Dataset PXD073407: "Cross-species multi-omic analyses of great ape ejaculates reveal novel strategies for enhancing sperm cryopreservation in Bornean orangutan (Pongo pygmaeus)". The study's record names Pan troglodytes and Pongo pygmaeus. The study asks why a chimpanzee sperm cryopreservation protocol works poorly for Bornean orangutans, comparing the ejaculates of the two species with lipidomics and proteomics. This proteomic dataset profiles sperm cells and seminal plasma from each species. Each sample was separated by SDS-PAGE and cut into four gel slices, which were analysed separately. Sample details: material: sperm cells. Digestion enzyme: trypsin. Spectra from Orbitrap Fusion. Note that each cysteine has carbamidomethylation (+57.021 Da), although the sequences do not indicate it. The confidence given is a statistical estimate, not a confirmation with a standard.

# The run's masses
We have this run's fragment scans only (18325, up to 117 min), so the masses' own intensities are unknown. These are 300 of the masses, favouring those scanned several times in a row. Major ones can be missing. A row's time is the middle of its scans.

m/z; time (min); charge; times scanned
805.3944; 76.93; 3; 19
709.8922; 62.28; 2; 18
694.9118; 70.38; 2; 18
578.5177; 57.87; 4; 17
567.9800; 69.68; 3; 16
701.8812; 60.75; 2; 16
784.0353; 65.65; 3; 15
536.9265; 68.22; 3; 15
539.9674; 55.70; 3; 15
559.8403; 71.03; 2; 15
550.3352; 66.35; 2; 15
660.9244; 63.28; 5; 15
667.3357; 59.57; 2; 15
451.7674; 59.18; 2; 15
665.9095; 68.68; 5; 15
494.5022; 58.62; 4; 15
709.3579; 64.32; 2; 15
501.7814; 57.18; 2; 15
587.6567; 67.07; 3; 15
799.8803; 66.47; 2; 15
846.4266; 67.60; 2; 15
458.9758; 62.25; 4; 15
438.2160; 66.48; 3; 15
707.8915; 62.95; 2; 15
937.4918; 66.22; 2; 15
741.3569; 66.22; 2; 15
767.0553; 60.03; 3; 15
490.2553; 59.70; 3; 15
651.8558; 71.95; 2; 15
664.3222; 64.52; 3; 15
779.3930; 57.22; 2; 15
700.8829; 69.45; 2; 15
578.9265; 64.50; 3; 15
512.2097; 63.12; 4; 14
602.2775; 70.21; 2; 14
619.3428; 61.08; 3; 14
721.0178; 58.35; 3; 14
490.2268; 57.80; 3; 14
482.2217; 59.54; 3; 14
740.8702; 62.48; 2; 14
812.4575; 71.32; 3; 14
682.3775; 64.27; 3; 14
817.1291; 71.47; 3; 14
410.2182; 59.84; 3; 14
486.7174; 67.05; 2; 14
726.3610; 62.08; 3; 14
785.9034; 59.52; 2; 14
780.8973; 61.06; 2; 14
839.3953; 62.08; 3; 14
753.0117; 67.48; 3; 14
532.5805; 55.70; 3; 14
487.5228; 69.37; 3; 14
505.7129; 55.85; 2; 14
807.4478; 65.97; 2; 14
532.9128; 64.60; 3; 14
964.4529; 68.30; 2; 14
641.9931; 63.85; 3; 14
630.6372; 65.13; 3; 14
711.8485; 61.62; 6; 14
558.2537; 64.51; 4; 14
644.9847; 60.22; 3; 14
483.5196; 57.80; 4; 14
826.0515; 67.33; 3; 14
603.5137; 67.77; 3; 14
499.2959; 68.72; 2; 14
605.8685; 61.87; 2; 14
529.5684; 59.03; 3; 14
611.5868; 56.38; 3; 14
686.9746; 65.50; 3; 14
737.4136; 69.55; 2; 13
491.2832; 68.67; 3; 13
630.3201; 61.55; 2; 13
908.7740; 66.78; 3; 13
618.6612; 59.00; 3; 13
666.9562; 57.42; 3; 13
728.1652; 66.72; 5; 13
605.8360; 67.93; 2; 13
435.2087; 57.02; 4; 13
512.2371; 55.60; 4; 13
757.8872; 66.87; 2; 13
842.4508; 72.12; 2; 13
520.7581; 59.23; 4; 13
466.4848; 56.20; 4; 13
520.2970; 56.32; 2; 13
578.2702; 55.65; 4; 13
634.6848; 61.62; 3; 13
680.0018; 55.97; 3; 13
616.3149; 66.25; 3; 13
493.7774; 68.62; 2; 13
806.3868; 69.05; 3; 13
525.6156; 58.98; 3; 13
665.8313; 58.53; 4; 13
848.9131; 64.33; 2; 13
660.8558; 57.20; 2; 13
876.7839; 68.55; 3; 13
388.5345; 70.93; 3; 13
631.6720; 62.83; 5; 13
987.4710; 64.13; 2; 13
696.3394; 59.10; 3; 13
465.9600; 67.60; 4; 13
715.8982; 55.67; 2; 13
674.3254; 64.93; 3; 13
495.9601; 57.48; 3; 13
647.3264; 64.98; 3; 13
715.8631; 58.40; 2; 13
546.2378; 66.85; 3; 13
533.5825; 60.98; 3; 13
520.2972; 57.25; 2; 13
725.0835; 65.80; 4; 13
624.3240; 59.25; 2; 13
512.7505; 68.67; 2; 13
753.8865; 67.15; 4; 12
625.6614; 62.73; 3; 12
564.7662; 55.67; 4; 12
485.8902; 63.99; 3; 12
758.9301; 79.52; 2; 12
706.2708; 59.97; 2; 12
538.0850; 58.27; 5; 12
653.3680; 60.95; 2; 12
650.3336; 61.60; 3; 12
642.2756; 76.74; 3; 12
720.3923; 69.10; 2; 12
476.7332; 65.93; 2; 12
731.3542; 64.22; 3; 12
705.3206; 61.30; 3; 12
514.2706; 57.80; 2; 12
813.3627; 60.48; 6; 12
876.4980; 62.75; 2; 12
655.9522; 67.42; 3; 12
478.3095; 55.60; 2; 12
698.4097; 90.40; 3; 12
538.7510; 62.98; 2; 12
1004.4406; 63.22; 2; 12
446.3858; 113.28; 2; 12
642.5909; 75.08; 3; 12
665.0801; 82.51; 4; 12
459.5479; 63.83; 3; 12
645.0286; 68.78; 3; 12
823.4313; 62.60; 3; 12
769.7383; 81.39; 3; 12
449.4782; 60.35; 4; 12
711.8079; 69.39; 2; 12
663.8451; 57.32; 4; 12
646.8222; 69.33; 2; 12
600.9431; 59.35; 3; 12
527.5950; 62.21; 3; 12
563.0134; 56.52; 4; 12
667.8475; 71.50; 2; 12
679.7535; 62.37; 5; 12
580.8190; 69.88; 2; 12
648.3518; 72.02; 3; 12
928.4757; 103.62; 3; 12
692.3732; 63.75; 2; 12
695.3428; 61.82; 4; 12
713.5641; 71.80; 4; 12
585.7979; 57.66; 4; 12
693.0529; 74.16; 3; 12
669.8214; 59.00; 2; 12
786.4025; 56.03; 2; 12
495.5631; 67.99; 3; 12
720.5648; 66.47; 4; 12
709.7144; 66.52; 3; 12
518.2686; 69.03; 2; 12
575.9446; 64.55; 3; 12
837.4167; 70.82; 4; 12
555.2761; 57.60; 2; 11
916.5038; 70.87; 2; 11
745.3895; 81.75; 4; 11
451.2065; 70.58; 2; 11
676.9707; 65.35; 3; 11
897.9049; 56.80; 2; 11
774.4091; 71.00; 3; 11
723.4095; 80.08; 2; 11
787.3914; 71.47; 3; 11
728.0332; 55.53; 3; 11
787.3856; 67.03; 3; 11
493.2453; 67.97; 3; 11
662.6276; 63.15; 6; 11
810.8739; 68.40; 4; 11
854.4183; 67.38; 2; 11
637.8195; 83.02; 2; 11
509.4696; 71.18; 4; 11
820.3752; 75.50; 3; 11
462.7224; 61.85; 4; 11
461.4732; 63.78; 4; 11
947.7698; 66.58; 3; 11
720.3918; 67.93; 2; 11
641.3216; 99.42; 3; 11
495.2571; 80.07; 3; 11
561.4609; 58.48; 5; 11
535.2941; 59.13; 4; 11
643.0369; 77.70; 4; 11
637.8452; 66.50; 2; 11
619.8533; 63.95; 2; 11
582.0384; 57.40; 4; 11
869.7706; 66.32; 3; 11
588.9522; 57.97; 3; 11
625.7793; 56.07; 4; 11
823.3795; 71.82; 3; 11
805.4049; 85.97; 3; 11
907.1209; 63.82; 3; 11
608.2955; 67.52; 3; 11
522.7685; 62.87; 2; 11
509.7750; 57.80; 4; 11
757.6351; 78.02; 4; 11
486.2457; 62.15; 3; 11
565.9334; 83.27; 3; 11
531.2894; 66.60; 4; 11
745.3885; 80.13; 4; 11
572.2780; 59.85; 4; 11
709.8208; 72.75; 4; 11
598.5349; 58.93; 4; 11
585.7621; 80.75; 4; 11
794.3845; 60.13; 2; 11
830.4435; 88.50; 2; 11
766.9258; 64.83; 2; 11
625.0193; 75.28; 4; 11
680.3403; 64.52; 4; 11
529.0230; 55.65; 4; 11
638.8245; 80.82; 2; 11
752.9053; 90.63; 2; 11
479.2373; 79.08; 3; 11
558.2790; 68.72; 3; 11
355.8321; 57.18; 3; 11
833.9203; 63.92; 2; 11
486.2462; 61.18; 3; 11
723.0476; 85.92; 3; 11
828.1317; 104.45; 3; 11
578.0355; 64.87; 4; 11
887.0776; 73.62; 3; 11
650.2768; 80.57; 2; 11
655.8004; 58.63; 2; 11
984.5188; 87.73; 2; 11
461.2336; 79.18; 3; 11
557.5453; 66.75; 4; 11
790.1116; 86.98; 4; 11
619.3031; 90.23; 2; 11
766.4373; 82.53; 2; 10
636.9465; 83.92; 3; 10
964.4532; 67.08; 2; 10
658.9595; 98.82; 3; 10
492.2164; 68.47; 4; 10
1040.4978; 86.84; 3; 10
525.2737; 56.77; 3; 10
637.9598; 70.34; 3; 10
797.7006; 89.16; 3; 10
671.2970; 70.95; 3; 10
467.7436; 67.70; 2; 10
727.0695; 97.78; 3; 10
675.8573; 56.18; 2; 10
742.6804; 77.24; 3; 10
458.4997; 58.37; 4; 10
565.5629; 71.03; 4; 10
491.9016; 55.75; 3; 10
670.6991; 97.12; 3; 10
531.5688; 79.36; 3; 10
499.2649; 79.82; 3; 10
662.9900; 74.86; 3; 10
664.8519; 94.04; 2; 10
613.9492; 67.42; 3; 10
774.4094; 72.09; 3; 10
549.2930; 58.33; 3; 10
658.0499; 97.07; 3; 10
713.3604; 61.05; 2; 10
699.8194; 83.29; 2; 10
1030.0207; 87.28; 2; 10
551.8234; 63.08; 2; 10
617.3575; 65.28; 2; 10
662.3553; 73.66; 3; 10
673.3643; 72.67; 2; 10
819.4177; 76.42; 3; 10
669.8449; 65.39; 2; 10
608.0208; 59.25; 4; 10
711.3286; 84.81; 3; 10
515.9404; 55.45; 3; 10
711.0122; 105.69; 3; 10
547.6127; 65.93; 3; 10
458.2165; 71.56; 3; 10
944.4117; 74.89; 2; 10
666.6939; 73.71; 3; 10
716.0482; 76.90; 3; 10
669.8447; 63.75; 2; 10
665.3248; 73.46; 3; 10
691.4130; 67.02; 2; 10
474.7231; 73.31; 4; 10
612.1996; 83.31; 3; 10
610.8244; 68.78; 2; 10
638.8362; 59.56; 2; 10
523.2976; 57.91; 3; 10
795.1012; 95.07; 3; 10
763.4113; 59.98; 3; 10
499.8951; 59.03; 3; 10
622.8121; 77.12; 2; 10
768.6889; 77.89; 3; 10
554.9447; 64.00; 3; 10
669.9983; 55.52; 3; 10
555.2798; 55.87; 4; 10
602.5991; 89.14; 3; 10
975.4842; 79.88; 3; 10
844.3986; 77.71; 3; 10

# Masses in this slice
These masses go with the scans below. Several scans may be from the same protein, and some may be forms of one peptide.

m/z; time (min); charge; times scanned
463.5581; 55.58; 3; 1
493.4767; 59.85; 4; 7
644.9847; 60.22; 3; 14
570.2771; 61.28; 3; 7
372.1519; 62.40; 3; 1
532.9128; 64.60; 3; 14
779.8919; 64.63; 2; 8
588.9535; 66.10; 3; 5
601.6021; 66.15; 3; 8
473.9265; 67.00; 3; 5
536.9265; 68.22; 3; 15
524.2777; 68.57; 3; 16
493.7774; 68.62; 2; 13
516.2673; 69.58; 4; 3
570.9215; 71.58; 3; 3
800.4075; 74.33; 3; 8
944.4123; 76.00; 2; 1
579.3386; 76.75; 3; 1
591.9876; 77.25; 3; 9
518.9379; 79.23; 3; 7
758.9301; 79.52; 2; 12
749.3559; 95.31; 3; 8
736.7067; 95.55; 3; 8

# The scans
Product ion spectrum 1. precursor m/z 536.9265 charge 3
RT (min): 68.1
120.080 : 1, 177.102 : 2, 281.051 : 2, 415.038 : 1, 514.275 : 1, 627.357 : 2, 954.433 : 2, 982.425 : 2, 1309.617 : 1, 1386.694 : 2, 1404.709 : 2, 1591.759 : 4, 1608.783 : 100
Proposed peptide: GFQQLLQELNQPR with a calcium ion in place of two protons (+37.947 Da) (unlocalised)
Confidence: low
Fragment annotation: Imm-F at 120.080 | a2+ at 177.102 | y4+ at 514.275 | y5+ at 627.357 | a8+ at 954.433 | b8+ at 982.425 | y11-H2O+ at 1386.694 | y11+ at 1404.709 | p+ at 1608.783

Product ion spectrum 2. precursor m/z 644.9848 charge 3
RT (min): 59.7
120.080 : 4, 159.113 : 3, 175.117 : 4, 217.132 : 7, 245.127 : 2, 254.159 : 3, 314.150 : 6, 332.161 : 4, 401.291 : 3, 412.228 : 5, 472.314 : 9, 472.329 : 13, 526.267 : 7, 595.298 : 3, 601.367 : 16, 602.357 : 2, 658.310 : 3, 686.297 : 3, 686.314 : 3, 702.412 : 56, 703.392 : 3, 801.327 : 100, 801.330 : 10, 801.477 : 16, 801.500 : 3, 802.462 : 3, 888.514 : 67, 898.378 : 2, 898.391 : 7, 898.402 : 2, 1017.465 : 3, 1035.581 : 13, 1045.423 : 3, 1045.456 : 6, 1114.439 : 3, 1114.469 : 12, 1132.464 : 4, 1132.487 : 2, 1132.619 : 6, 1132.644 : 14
Proposed peptide: RPSANCDPFSVTEALIR
Confidence: high
Fragment annotation: Imm-F at 120.080 | y1+ at 175.117 | int. PF-CO at 217.132 | int. PF at 245.127 | b2+ at 254.159 | int. PFS-H2O at 314.150 | int. PFS at 332.161 | y3+ at 401.291 | b4+ at 412.228 | y4+ at 472.329 | b5+ at 526.267 | y5+ at 601.367 | a6+ at 658.310 | b6+ at 686.297 | y6+ at 702.412 | b7+ at 801.330 | y7+ at 801.477 | y8+ at 888.514 | b8+ at 898.378 | y9+ at 1035.581 | b9+ at 1045.456 | b10-H2O+ at 1114.469 | b10+ at 1132.487 | y10+ at 1132.644

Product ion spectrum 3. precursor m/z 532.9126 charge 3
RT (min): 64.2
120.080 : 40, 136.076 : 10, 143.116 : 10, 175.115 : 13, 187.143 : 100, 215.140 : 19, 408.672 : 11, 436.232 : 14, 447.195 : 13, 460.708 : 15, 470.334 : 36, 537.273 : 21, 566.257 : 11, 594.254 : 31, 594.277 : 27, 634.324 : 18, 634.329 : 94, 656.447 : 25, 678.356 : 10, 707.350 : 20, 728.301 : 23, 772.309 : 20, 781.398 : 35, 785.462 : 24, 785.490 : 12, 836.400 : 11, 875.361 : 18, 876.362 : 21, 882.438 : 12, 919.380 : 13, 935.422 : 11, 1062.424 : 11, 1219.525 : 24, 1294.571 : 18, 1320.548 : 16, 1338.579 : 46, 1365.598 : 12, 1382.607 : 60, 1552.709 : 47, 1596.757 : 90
Proposed peptide: TLYLADTFPTNFR with a calcium ion in place of two protons (+37.947 Da) (unlocalised)
Confidence: fairly high
Fragment annotation: Imm-F at 120.080 | Imm-Y at 136.076 | a2+ at 187.143 | b2+ at 215.140 | y3+ at 436.232 | y4+ at 537.273 | y5+ at 634.329 | y6+ at 781.398 | y7+ at 882.438 | y10+ at 1219.525 | y11-NH3+ at 1365.598 | y11+ at 1382.607

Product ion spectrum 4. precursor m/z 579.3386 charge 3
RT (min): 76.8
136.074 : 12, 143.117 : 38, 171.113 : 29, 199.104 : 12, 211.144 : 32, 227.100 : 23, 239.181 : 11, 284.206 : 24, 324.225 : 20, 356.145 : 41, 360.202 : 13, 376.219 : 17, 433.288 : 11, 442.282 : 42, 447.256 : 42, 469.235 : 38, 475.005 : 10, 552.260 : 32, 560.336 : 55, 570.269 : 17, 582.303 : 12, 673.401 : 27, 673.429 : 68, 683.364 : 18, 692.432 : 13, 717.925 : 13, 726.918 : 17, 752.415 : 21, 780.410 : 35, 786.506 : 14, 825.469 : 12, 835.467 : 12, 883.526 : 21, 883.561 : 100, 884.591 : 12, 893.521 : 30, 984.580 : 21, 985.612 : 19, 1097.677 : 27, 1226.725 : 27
Proposed peptide: GLLPEELTPLILATQK
Confidence: high
Fragment annotation: a2+ at 143.117 | b2+ at 171.113 | int. LP at 211.144 | int. PE at 227.100 | int. LLP at 324.225 | int. PEE at 356.145 | y3+ at 376.219 | y8++ at 442.282 | y4+ at 447.256 | y5+ at 560.336 | y6+ at 673.429 | y13++ at 726.918 | b7+ at 752.415 | y7+ at 786.506 | b8-H2O+ at 835.467 | y8+ at 883.561 | y10+ at 1097.677 | y11+ at 1226.725

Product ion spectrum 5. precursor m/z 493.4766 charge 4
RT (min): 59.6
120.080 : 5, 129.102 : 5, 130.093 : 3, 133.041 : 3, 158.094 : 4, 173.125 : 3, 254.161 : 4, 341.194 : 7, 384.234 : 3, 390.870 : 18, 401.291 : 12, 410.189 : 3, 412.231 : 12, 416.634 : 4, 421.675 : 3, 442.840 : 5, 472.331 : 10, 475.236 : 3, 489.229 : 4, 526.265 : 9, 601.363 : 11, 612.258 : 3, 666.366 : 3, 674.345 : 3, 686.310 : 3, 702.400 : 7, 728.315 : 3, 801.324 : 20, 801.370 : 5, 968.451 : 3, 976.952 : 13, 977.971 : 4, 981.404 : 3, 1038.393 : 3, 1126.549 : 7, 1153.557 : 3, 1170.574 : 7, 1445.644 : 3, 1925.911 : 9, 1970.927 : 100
Compared with scan 2, this peptide measures about 37.94 Da heavier. The peaks in common include that scan's b2+, b4+, b5+, b6+, b7+, y3+ and y4+. Shifted by that mass: that scan's y10+ to 1170.574.
Proposed peptide: RPSANCDPFSVTEALIR with a calcium ion in place of two protons (+37.947 Da); the site is not settled
Confidence: fairly high
Fragment annotation: Imm-F at 120.080 | y1-NH3+ at 158.094 | b2+ at 254.161 | b3+ at 341.194 | a4+ at 384.234 | y3+ at 401.291 | b4+ at 412.231 | y4+ at 472.331 | p-NH3++++ at 489.229 | b5+ at 526.265 | b6+ at 686.310 | b7+ at 801.324 | y10-NH3+ at 1153.557 | y10+ at 1170.574 | y12+ at 1445.644

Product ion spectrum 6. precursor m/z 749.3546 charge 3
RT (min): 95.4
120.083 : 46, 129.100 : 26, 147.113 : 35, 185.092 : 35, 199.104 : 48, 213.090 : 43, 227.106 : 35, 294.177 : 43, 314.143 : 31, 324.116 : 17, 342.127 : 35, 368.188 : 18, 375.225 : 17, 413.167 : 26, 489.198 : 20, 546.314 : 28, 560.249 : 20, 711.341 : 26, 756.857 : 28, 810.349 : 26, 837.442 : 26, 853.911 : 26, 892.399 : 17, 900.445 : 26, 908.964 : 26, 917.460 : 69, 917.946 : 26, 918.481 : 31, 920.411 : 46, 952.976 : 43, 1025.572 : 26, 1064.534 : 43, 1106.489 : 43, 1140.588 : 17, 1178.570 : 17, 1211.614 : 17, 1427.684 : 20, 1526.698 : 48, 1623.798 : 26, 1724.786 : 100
Proposed peptide: none found

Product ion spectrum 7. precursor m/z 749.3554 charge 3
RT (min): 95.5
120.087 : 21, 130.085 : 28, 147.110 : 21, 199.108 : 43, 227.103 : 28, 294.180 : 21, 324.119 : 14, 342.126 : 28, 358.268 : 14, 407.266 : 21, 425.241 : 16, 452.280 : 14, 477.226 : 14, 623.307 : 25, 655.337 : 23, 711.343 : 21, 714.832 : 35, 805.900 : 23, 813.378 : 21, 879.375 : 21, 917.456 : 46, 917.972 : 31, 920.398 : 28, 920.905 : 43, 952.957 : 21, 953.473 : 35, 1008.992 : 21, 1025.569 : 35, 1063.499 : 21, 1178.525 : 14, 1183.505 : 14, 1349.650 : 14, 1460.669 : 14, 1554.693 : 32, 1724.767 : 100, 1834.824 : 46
Proposed peptide: DPEAPIFQVADYGIVADLFK plus a calcium ion in place of two protons (+37.947 Da), site not determined
Confidence: low
Fragment annotation: y1-NH3+ at 130.085 | y2+ at 294.180 | b3-H2O+ at 324.119 | b3+ at 342.126 | y3+ at 407.266 | b6+ at 623.307 | y16++ at 917.456 | y18-NH3++ at 1008.992 | y9+ at 1025.569 | y10+ at 1178.525 | b14+ at 1554.693 | b16+ at 1724.767

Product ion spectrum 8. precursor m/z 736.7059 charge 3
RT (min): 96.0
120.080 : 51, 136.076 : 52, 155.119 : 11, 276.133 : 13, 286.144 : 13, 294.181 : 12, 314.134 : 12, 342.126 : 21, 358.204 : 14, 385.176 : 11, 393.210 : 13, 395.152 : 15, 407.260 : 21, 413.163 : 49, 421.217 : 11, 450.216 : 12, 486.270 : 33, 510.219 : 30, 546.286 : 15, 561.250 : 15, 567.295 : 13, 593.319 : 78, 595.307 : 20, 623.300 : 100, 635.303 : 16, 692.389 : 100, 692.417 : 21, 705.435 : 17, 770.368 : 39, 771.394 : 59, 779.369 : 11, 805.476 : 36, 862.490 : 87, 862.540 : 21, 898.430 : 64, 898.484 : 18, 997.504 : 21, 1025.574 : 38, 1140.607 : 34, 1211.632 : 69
Proposed peptide: DPEAPIFQVADYGIVADLFK
Confidence: high
Fragment annotation: Imm-F at 120.080 | Imm-Y at 136.076 | int. FQ at 276.133 | y2+ at 294.181 | a3+ at 314.134 | b3+ at 342.126 | b4-H2O+ at 395.152 | y3+ at 407.260 | b4+ at 413.163 | int. PIFQ at 486.270 | b5+ at 510.219 | y5+ at 593.319 | a6+ at 595.307 | b6+ at 623.300 | y6+ at 692.389 | b7+ at 770.368 | y7+ at 805.476 | y8+ at 862.490 | b8+ at 898.430 | y16++ at 898.484 | b9+ at 997.504 | y9+ at 1025.574 | y10+ at 1140.607 | y11+ at 1211.632

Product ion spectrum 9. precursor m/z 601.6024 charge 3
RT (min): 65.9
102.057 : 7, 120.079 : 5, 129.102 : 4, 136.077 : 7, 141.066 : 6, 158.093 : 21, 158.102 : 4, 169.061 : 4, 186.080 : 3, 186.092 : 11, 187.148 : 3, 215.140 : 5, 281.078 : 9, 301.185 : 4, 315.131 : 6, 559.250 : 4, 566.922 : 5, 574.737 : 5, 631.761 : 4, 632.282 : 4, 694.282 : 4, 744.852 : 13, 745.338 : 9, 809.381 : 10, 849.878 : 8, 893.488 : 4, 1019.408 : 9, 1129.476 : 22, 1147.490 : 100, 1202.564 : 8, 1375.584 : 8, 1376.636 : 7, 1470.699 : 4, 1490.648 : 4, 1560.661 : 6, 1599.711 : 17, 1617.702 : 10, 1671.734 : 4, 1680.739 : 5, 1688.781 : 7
Proposed peptide: NAELIDPSFQWYGPK with a calcium ion in place of two protons (+37.947 Da); the site is not settled
Confidence: fairly high
Fragment annotation: Imm-E at 102.057 | Imm-F at 120.079 | y1-H2O+ at 129.102 | Imm-Y at 136.077 | a2+ at 158.093 | b2-NH3+ at 169.061 | y3+ at 301.185 | b3+ at 315.131 | y10++ at 631.761 | b6+ at 694.282 | y12++ at 744.852 | y13++ at 809.381 | y11+ at 1375.584 | y12-H2O+ at 1470.699 | y13-H2O+ at 1599.711 | y13+ at 1617.702 | y14-NH3+ at 1671.734 | y14+ at 1688.781

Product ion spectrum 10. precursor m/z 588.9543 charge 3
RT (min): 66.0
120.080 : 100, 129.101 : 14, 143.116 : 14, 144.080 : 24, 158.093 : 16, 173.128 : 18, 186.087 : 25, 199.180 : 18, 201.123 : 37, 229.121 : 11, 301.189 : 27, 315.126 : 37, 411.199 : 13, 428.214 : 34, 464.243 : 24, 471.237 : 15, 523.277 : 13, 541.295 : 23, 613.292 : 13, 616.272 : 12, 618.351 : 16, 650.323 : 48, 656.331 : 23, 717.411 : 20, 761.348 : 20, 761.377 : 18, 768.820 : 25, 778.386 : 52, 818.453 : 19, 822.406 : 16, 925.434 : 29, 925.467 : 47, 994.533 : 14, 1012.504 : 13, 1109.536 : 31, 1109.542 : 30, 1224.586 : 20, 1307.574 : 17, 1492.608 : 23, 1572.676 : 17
Relative to scan 9, this peptide measures about 37.94 Da lighter. Shared peaks include that scan's b3+ and y3+. Moved by the same mass: scan 9's b6+ to 656.331.
Proposed peptide: NAELIDPSFQWYGPK
Confidence: high
Fragment annotation: Imm-F at 120.080 | y1-H2O+ at 129.101 | a2+ at 158.093 | b2+ at 186.087 | y3+ at 301.189 | b3+ at 315.126 | b4+ at 428.214 | y4+ at 464.243 | b5-H2O+ at 523.277 | b5+ at 541.295 | y5+ at 650.323 | b6+ at 656.331 | y6-NH3+ at 761.348 | y6+ at 778.386 | b8-H2O+ at 822.406 | y7+ at 925.467 | y8+ at 1012.504 | y9+ at 1109.542 | y10+ at 1224.586

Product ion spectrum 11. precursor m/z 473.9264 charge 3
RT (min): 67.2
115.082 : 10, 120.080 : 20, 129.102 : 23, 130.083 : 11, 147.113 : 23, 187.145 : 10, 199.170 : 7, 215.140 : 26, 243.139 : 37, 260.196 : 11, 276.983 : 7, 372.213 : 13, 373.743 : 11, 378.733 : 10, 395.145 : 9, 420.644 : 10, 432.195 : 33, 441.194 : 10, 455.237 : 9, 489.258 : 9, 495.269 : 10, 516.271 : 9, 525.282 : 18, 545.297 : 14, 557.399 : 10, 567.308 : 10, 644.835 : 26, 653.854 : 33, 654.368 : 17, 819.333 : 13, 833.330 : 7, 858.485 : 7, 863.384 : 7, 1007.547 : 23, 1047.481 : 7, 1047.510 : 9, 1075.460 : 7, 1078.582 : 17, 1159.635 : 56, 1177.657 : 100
Proposed peptide: LEVAPISDIIAIK with a calcium ion in place of two protons (+37.947 Da) (unlocalised)
Confidence: fairly high
Fragment annotation: y1-H2O+ at 129.102 | y1+ at 147.113 | a2+ at 215.140 | y2+ at 260.196 | y9-H2O++ at 495.269 | y5+ at 557.399 | y12-H2O++ at 644.835 | y12++ at 653.854 | b8+ at 863.384 | y9+ at 1007.547 | y10+ at 1078.582 | y11-H2O+ at 1159.635 | y11+ at 1177.657

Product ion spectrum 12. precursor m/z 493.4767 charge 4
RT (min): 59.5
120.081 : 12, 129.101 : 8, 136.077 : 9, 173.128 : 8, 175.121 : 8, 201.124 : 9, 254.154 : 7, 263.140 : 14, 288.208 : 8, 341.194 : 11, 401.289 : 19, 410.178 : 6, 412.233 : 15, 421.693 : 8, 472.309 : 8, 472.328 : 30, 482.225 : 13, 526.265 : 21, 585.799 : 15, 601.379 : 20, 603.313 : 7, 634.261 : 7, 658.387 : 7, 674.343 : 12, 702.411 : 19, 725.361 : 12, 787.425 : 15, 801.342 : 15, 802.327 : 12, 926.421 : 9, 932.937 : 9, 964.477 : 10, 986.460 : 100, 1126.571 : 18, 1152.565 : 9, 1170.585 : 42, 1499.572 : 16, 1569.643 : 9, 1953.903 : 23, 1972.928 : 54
The same precursor as scan 5 and at about the same time. The peaks in common include that scan's b3+, b4+, b5+, b7+, y3+, y4+ and y10+.
Proposed peptide: RPSANCDPFSVTEALIR plus a calcium ion in place of two protons (+37.947 Da), site not determined
Confidence: fairly high
Fragment annotation: Imm-F at 120.081 | y1+ at 175.121 | y2+ at 288.208 | b3+ at 341.194 | y3+ at 401.289 | b4+ at 412.233 | y4+ at 472.328 | b5+ at 526.265 | y10++ at 585.799 | b7+ at 801.342 | y10-H2O+ at 1152.565 | y10+ at 1170.585 | b13+ at 1499.572

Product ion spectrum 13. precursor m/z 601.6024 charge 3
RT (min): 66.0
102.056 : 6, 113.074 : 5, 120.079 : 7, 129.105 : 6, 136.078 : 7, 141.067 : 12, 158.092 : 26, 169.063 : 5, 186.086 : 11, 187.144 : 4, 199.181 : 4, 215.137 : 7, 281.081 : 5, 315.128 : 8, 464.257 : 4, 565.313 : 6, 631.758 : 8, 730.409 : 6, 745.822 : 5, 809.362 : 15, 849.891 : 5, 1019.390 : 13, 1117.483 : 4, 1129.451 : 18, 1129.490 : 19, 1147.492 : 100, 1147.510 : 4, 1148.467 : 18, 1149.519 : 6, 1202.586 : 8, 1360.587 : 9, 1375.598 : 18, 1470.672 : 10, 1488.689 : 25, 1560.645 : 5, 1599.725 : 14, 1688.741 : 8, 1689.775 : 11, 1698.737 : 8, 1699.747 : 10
Proposed peptide: NAELIDPSFQWYGPK plus a potassium ion in place of a proton (+37.956 Da), site not determined
Confidence: very low
Fragment annotation: Imm-F at 120.079 | Imm-Y at 136.078 | a2+ at 158.092 | b2-NH3+ at 169.063 | b2+ at 186.086 | b3+ at 315.128 | y4+ at 464.257 | y10++ at 631.758 | y13++ at 809.362 | y11+ at 1375.598 | y12-H2O+ at 1470.672 | y12+ at 1488.689 | y13-H2O+ at 1599.725 | y14+ at 1688.741

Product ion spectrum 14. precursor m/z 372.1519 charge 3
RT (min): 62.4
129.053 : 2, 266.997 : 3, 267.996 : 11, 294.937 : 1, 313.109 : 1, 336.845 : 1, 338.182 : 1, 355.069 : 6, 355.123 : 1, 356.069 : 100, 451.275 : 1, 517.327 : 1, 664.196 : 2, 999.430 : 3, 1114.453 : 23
Proposed peptide: DFTFDLYR + a calcium ion in place of two protons (+37.947 Da) (site open)
Confidence: low
Fragment annotation: y2+ at 338.182 | y3+ at 451.275 | b5+ at 664.196 | y7+ at 999.430 | p+ at 1114.453

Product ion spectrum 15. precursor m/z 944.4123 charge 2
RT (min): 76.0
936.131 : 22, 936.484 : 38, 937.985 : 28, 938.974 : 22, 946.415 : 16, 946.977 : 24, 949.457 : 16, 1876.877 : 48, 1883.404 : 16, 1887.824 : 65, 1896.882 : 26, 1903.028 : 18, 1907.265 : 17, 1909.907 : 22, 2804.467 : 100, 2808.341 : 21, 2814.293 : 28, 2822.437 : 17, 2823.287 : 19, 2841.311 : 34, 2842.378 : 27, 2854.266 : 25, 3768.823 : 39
Proposed peptide: no peptide assigned

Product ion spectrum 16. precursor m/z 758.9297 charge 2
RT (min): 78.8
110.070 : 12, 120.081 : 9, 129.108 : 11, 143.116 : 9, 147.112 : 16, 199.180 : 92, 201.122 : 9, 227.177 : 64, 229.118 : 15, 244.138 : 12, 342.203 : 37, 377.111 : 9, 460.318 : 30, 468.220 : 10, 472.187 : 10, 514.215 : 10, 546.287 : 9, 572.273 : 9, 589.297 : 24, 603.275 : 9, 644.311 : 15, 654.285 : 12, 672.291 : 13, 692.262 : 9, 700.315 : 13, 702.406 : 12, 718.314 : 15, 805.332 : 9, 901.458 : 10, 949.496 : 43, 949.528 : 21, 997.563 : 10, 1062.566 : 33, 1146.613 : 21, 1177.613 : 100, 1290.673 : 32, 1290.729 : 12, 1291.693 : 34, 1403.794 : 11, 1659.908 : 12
Proposed peptide: LLLDLSCEISLLK
Confidence: high
Fragment annotation: y1+ at 147.112 | a2+ at 199.180 | int. LS at 201.122 | b2+ at 227.177 | int. LD at 229.118 | int. LLD at 342.203 | int. SCE at 377.111 | y4+ at 460.318 | y12++ at 702.406 | y8+ at 949.496 | y9+ at 1062.566 | y10+ at 1177.613 | y11+ at 1290.673 | y12+ at 1403.794

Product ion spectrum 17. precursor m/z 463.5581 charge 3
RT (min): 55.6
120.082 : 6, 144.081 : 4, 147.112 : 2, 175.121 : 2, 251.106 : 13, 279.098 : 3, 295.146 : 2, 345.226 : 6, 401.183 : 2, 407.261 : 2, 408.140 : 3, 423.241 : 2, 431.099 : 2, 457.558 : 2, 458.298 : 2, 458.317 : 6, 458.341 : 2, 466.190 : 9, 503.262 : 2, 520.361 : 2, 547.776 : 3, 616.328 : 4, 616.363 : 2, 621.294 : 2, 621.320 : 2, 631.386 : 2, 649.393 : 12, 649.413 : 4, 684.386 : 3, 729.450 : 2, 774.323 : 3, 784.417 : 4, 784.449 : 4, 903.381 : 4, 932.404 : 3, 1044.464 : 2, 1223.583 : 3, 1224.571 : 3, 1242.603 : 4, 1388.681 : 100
Proposed peptide: FFNQQVEILGR and a potassium ion in place of a proton (+37.956 Da), position not fixed by the fragments
Confidence: low
Fragment annotation: Imm-F at 120.082 | y1+ at 175.121 | b2+ at 295.146 | y3+ at 345.226 | p-H2O+++ at 457.558 | y4+ at 458.317 | y9++ at 547.776 | y10++ at 621.320 | b8+ at 1044.464 | y10-NH3+ at 1224.571 | p+ at 1388.681

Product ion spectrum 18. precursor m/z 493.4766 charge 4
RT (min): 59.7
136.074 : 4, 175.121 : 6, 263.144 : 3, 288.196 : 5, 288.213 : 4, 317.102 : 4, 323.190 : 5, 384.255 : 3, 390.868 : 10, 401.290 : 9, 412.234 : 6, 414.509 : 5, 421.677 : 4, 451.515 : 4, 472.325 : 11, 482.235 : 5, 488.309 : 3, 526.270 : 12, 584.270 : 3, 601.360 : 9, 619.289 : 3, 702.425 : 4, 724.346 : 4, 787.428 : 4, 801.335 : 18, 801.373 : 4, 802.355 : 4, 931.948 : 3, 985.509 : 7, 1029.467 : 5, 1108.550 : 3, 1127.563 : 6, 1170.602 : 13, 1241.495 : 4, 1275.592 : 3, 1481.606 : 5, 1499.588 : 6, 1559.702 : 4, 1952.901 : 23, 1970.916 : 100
Proposed peptide: none found

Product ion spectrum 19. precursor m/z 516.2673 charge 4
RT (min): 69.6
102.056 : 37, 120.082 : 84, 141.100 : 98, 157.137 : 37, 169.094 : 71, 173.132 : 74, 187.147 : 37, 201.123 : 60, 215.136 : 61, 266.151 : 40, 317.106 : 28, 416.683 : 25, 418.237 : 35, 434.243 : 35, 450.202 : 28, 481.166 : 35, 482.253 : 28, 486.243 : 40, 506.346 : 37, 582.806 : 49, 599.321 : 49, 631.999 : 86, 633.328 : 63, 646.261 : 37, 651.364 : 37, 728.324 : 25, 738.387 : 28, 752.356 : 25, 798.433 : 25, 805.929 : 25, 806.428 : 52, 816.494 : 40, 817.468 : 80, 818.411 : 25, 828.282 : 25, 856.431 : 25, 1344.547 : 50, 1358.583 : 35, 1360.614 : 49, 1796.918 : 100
Proposed peptide: unidentified

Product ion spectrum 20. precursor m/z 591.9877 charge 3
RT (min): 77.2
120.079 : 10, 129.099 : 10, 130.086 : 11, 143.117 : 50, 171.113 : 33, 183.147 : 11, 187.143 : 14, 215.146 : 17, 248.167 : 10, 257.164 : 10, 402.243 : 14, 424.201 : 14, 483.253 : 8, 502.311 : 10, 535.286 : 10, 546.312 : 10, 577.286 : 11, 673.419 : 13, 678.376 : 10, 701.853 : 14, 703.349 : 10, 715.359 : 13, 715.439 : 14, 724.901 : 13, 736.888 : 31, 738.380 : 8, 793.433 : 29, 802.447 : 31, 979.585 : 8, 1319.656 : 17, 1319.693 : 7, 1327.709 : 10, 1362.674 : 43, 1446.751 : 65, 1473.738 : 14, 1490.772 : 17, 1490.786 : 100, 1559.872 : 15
Proposed peptide: GLLPEELTPLILATQK with a calcium ion in place of two protons (+37.947 Da) (unlocalised)
Confidence: very low
Fragment annotation: y1-NH3+ at 130.086 | a2+ at 143.117 | b2+ at 171.113 | y6+ at 673.419 | y13-H2O++ at 736.888 | y14-H2O++ at 793.433 | y14++ at 802.447 | b12+ at 1327.709 | y13-NH3+ at 1473.738 | y13+ at 1490.772

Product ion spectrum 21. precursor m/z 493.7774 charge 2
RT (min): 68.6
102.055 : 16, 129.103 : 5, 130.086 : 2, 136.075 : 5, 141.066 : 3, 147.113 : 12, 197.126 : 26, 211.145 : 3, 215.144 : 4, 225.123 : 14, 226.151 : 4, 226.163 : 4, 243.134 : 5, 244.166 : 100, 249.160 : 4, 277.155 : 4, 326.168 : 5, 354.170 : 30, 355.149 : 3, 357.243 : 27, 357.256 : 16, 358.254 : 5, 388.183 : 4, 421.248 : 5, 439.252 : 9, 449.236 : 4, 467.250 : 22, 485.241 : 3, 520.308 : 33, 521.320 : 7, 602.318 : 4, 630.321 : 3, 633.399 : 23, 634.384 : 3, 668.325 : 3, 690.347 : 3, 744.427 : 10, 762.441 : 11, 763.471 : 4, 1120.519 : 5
Proposed peptide: [Gln->pyro-Glu]-QLELYLPK
Confidence: high
Fragment annotation: Imm-E at 102.055 | y1-H2O+ at 129.103 | y1-NH3+ at 130.086 | Imm-Y at 136.075 | y1+ at 147.113 | a2+ at 197.126 | int. LP at 211.145 | b2+ at 225.123 | int. LE at 243.134 | y2+ at 244.166 | int. LY-CO at 249.160 | int. LY at 277.155 | a3+ at 326.168 | b3+ at 354.170 | b4-H2O+ at 449.236 | b4+ at 467.250 | y4+ at 520.308 | a5+ at 602.318 | b5+ at 630.321 | y5+ at 633.399 | y6-H2O+ at 744.427 | y6+ at 762.441

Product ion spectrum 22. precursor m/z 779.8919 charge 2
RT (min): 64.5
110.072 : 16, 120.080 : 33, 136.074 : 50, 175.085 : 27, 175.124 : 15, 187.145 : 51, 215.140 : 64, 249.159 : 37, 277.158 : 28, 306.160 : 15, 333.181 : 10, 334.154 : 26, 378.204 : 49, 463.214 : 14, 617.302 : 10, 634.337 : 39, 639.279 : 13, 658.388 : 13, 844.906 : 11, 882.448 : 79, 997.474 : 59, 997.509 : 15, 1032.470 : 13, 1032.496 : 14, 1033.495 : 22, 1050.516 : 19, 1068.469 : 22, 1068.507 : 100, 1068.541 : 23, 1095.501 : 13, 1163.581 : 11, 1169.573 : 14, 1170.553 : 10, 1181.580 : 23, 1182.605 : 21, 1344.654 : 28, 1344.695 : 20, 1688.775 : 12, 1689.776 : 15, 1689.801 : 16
Compared with scan 3, the neutral mass is about 37.95 Da lighter. Shared peaks include that scan's b2+, y5+ and y7+. Moved by the same mass: that scan's y10+ to 1181.580, y11+ to 1344.654.
Proposed peptide: TLYLADTFPTNFR
Confidence: high
Fragment annotation: Imm-F at 120.080 | Imm-Y at 136.074 | a2+ at 187.145 | b2+ at 215.140 | b3+ at 378.204 | y5-NH3+ at 617.302 | y5+ at 634.337 | y7+ at 882.448 | y8+ at 997.474 | y9-H2O+ at 1050.516 | y9+ at 1068.507 | y10-H2O+ at 1163.581 | y10+ at 1181.580 | y11+ at 1344.654

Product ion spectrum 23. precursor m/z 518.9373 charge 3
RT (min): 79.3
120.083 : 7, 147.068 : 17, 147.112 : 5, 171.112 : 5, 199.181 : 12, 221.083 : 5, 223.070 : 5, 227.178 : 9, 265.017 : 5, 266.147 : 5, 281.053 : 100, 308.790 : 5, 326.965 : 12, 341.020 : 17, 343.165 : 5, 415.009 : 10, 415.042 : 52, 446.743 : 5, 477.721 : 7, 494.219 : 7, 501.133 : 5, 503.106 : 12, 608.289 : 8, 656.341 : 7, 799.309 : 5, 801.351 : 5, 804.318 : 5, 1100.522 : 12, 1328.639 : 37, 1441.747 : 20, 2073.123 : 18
Against scan 16, this peptide measures about 37.95 Da heavier. Shared peaks include that scan's b2+ and y1+. Shifted by that mass: scan 16's y9+ to 1100.522, y11+ to 1328.639, y12+ to 1441.747.
Proposed peptide: LLLDLSCEISLLK + a calcium ion in place of two protons (+37.947 Da) (site open)
Confidence: fairly high
Fragment annotation: y1+ at 147.112 | a2+ at 199.181 | b2+ at 227.178 | y8++ at 494.219 | y10++ at 608.289 | y9+ at 1100.522 | y11+ at 1328.639 | y12+ at 1441.747

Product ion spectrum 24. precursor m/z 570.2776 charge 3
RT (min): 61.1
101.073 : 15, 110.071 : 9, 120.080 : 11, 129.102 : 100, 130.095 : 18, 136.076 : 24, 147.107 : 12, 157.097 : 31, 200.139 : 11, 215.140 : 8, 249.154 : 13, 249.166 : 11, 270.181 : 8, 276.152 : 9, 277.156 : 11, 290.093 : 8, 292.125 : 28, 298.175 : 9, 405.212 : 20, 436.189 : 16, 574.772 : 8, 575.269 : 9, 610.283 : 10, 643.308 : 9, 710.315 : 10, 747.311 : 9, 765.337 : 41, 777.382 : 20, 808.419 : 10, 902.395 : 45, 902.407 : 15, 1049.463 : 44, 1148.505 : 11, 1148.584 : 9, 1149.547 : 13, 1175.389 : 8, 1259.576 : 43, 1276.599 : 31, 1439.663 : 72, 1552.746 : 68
Proposed peptide: GVLYQVFHDTICEK
Confidence: high
Fragment annotation: Imm-H at 110.071 | Imm-F at 120.080 | a2+ at 129.102 | Imm-Y at 136.076 | b2+ at 157.097 | int. TI at 215.140 | b3+ at 270.181 | y2+ at 276.152 | int. LY at 277.156 | int. LYQ at 405.212 | y3+ at 436.189 | y9++ at 574.772 | y9++ 13C at 575.269 | y6+ at 765.337 | y7+ at 902.407 | y8+ at 1049.463 | y10-NH3+ at 1259.576 | y10+ at 1276.599 | y11+ at 1439.663 | y12+ at 1552.746

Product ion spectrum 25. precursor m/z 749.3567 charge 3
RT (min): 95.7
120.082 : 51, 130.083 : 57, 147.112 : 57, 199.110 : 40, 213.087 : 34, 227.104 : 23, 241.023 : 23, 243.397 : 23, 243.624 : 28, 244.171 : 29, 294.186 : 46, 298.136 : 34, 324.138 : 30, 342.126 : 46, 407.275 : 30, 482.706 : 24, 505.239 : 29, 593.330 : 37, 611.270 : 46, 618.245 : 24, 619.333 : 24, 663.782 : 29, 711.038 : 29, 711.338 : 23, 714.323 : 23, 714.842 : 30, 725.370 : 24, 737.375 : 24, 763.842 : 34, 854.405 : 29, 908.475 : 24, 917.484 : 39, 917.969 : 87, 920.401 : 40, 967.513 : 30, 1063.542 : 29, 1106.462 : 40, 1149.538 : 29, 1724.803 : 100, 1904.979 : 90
Proposed peptide: DPEAPIFQVADYGIVADLFK and a potassium ion in place of a proton (+37.956 Da), position not fixed by the fragments
Confidence: low
Fragment annotation: Imm-F at 120.082 | y1+ at 147.112 | b2+ at 213.087 | y2+ at 294.186 | b3+ at 342.126 | y5+ at 593.330 | y16-H2O++ at 908.475 | b16+ at 1724.803 | y17+ at 1904.979

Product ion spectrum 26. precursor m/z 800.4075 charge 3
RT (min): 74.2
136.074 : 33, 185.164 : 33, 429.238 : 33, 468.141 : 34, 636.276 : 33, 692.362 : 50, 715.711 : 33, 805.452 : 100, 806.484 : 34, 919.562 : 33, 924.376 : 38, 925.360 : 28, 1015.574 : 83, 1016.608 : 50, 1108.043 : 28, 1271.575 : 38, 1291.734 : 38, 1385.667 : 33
Proposed peptide: IANDNSLNHEYLPILGLAEFR
Confidence: fairly high
Fragment annotation: Imm-Y at 136.074 | b11++ at 636.276 | y6+ at 692.362 | y7+ at 805.452 | y9+ at 1015.574 | y19++ at 1108.043 | y11+ at 1291.734

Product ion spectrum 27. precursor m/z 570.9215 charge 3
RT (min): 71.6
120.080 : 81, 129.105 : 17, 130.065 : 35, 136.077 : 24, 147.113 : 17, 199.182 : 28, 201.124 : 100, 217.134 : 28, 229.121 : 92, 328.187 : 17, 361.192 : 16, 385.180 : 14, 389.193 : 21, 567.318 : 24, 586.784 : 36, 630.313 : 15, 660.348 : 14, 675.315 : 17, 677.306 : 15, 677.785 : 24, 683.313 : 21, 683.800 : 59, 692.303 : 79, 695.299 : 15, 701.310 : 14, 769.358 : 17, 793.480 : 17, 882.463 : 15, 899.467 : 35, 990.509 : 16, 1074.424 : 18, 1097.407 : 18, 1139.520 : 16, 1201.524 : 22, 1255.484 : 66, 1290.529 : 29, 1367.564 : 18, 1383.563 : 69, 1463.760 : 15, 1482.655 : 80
Proposed peptide: none found

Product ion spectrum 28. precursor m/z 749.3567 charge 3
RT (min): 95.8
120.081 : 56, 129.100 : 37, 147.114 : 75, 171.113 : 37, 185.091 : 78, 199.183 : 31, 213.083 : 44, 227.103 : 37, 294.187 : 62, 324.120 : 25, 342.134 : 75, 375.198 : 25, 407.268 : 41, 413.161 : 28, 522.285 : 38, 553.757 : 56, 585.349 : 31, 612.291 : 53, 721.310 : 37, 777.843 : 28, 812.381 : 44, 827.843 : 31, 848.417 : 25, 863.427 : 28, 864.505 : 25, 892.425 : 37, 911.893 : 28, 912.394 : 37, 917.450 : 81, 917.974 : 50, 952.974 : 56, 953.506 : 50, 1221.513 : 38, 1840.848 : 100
Proposed peptide: DPEAPIFQVADYGIVADLFK + a potassium ion in place of a proton (+37.956 Da) (site open)
Confidence: low
Fragment annotation: Imm-F at 120.081 | y1-H2O+ at 129.100 | y1+ at 147.114 | int. VA at 171.113 | a2+ at 185.091 | b2+ at 213.083 | int. PE at 227.103 | y2+ at 294.187 | b3-H2O+ at 324.120 | b3+ at 342.134 | int. FQV at 375.198 | y3+ at 407.268 | b4+ at 413.161 | y4+ at 522.285 | y14++ at 812.381 | y16++ at 917.450 | y17++ at 952.974 | b11+ at 1221.513

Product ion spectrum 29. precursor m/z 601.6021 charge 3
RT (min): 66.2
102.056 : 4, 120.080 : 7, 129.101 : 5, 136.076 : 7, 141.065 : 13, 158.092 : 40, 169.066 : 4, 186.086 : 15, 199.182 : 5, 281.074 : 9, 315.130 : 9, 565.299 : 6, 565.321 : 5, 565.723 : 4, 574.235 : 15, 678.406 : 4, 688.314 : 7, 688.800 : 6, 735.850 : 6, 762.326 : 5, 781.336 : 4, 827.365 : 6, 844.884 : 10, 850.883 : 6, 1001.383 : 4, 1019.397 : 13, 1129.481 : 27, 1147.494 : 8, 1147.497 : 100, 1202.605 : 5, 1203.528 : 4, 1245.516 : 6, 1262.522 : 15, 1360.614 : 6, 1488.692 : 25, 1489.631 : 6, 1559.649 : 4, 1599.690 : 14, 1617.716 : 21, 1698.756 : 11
Proposed peptide: NAELIDPSFQWYGPK with a calcium ion in place of two protons (+37.947 Da) (unlocalised)
Confidence: very low
Fragment annotation: Imm-E at 102.056 | Imm-F at 120.080 | y1-H2O+ at 129.101 | Imm-Y at 136.076 | a2+ at 158.092 | b2+ at 186.086 | b3+ at 315.130 | y11++ at 688.314 | y12-H2O++ at 735.850 | y14++ at 844.884 | y10+ at 1262.522 | y12+ at 1488.692 | b13+ at 1559.649 | y13-H2O+ at 1599.690 | y13+ at 1617.716

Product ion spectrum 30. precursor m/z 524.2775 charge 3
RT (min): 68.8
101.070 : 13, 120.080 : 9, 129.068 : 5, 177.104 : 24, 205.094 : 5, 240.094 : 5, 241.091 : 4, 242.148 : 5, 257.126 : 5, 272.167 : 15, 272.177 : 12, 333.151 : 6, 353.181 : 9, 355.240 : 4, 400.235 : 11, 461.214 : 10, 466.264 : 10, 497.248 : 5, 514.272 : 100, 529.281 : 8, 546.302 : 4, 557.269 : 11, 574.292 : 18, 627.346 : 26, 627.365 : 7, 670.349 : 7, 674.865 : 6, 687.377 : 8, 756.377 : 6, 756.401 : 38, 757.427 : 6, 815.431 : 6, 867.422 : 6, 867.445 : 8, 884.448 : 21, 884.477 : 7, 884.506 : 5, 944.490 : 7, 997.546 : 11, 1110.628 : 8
Proposed peptide: GFQQLLQELNQPR
Confidence: high
Fragment annotation: Imm-Q at 101.070 | Imm-F at 120.080 | a2+ at 177.104 | b2+ at 205.094 | int. QL at 242.148 | int. QQ at 257.126 | y2+ at 272.167 | b3+ at 333.151 | y3+ at 400.235 | b4+ at 461.214 | y4-NH3+ at 497.248 | y4+ at 514.272 | a5+ at 546.302 | b5-NH3+ at 557.269 | b5+ at 574.292 | y5+ at 627.365 | b6-NH3+ at 670.349 | y11-H2O++ at 674.865 | b6+ at 687.377 | y6+ at 756.401 | b7+ at 815.431 | y7-NH3+ at 867.422 | y7+ at 884.448 | b8+ at 944.490 | y8+ at 997.546 | y9+ at 1110.628

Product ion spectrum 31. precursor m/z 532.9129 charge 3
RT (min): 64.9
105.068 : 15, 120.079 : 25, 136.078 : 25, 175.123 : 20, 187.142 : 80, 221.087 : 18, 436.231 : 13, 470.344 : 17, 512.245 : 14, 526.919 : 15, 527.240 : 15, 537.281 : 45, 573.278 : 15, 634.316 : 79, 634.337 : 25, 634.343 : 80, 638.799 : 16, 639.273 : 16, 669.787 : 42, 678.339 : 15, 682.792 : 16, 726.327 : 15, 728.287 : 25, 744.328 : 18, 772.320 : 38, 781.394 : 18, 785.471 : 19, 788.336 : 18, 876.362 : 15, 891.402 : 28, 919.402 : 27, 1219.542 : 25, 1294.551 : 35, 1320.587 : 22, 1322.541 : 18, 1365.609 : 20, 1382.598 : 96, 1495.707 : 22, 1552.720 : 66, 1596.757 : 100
Same precursor as scan 3. The peaks in common include that scan's y3+, y4+, y5+, y6+, y10+ and y11+.
Proposed peptide: TLYLADTFPTNFR with a calcium ion in place of two protons (+37.947 Da) (unlocalised)
Confidence: fairly high
Fragment annotation: Imm-F at 120.079 | Imm-Y at 136.078 | a2+ at 187.142 | y3+ at 436.231 | p-H2O+++ at 526.919 | p-NH3+++ at 527.240 | y4+ at 537.281 | y5+ at 634.337 | y11-H2O++ at 682.792 | y6+ at 781.394 | y10+ at 1219.542 | y11+ at 1382.598 | y12+ at 1495.707

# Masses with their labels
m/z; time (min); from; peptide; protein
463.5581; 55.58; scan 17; FFNQQVEILGR with a potassium ion in place of a proton (+37.956 Da); the site is not settled (only a guess); ZPBP, if the peptide is right
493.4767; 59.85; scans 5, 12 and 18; RPSANCDPFSVTEALIR plus a calcium ion in place of two protons (+37.947 Da), site not determined; GLUL
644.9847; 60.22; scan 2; RPSANCDPFSVTEALIR; GLUL
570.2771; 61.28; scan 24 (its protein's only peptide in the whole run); GVLYQVFHDTICEK; SPEM1 (rests on one peptide)
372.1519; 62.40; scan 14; DFTFDLYR with a calcium ion in place of two protons (+37.947 Da); the site is not settled (only a guess); SERPINA5, if the peptide is right
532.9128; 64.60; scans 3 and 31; TLYLADTFPTNFR + a calcium ion in place of two protons (+37.947 Da) (site open); SERPINA5
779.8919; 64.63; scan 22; TLYLADTFPTNFR; SERPINA5
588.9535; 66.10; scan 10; NAELIDPSFQWYGPK; ZPBP
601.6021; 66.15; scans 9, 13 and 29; NAELIDPSFQWYGPK plus a calcium ion in place of two protons (+37.947 Da), site not determined; ZPBP
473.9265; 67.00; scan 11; LEVAPISDIIAIK, carrying a calcium ion in place of two protons (+37.947 Da) at an undetermined site; ETFA
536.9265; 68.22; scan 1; GFQQLLQELNQPR and a calcium ion in place of two protons (+37.947 Da), position not fixed by the fragments (only a guess); SERPINA5, if the peptide is right
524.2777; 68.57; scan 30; GFQQLLQELNQPR; SERPINA5
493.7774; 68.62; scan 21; [Gln->pyro-Glu]-QLELYLPK; SERPINA5
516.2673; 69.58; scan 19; unknown; -
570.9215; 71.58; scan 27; unknown; -
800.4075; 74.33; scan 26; IANDNSLNHEYLPILGLAEFR; GOT1
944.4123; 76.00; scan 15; unknown; -
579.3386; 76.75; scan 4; GLLPEELTPLILATQK; ETFA
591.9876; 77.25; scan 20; GLLPEELTPLILATQK + a calcium ion in place of two protons (+37.947 Da) (site open) (only a guess); ETFA, if the peptide is right
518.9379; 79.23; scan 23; LLLDLSCEISLLK with a calcium ion in place of two protons (+37.947 Da) (unlocalised); ZPBP
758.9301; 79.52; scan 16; LLLDLSCEISLLK; ZPBP
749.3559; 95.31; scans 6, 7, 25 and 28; DPEAPIFQVADYGIVADLFK with a calcium ion in place of two protons (+37.947 Da) (unlocalised) (only a guess); ETFA, if the peptide is right
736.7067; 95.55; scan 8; DPEAPIFQVADYGIVADLFK; ETFA

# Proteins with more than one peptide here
- Scans 3, 21, 22, 30 and 31: 3 peptides of SERPINA5 isoform 1 (SERPINA5, A0A6D2Y2U2). These scans cover residues 110-122, 151-163 and 298-305 of its 406 residues. Scans 1 and 14 may belong here too.
- Scans 4, 8 and 11: 3 peptides of Electron transfer flavoprotein subunit alpha (ETFA, H2Q9V0). These scans cover residues 86-101, 127-139 and 302-321 of its 333 residues. Scans 7, 20, 25 and 28 may belong here too.
- Scans 9, 10, 16 and 23: 2 peptides of ZPBP isoform 2 (ZPBP, A0A6D2W9B5). These scans cover residues 92-106 and 201-213 of its 351 residues. Scans 13, 17 and 29 may belong here too.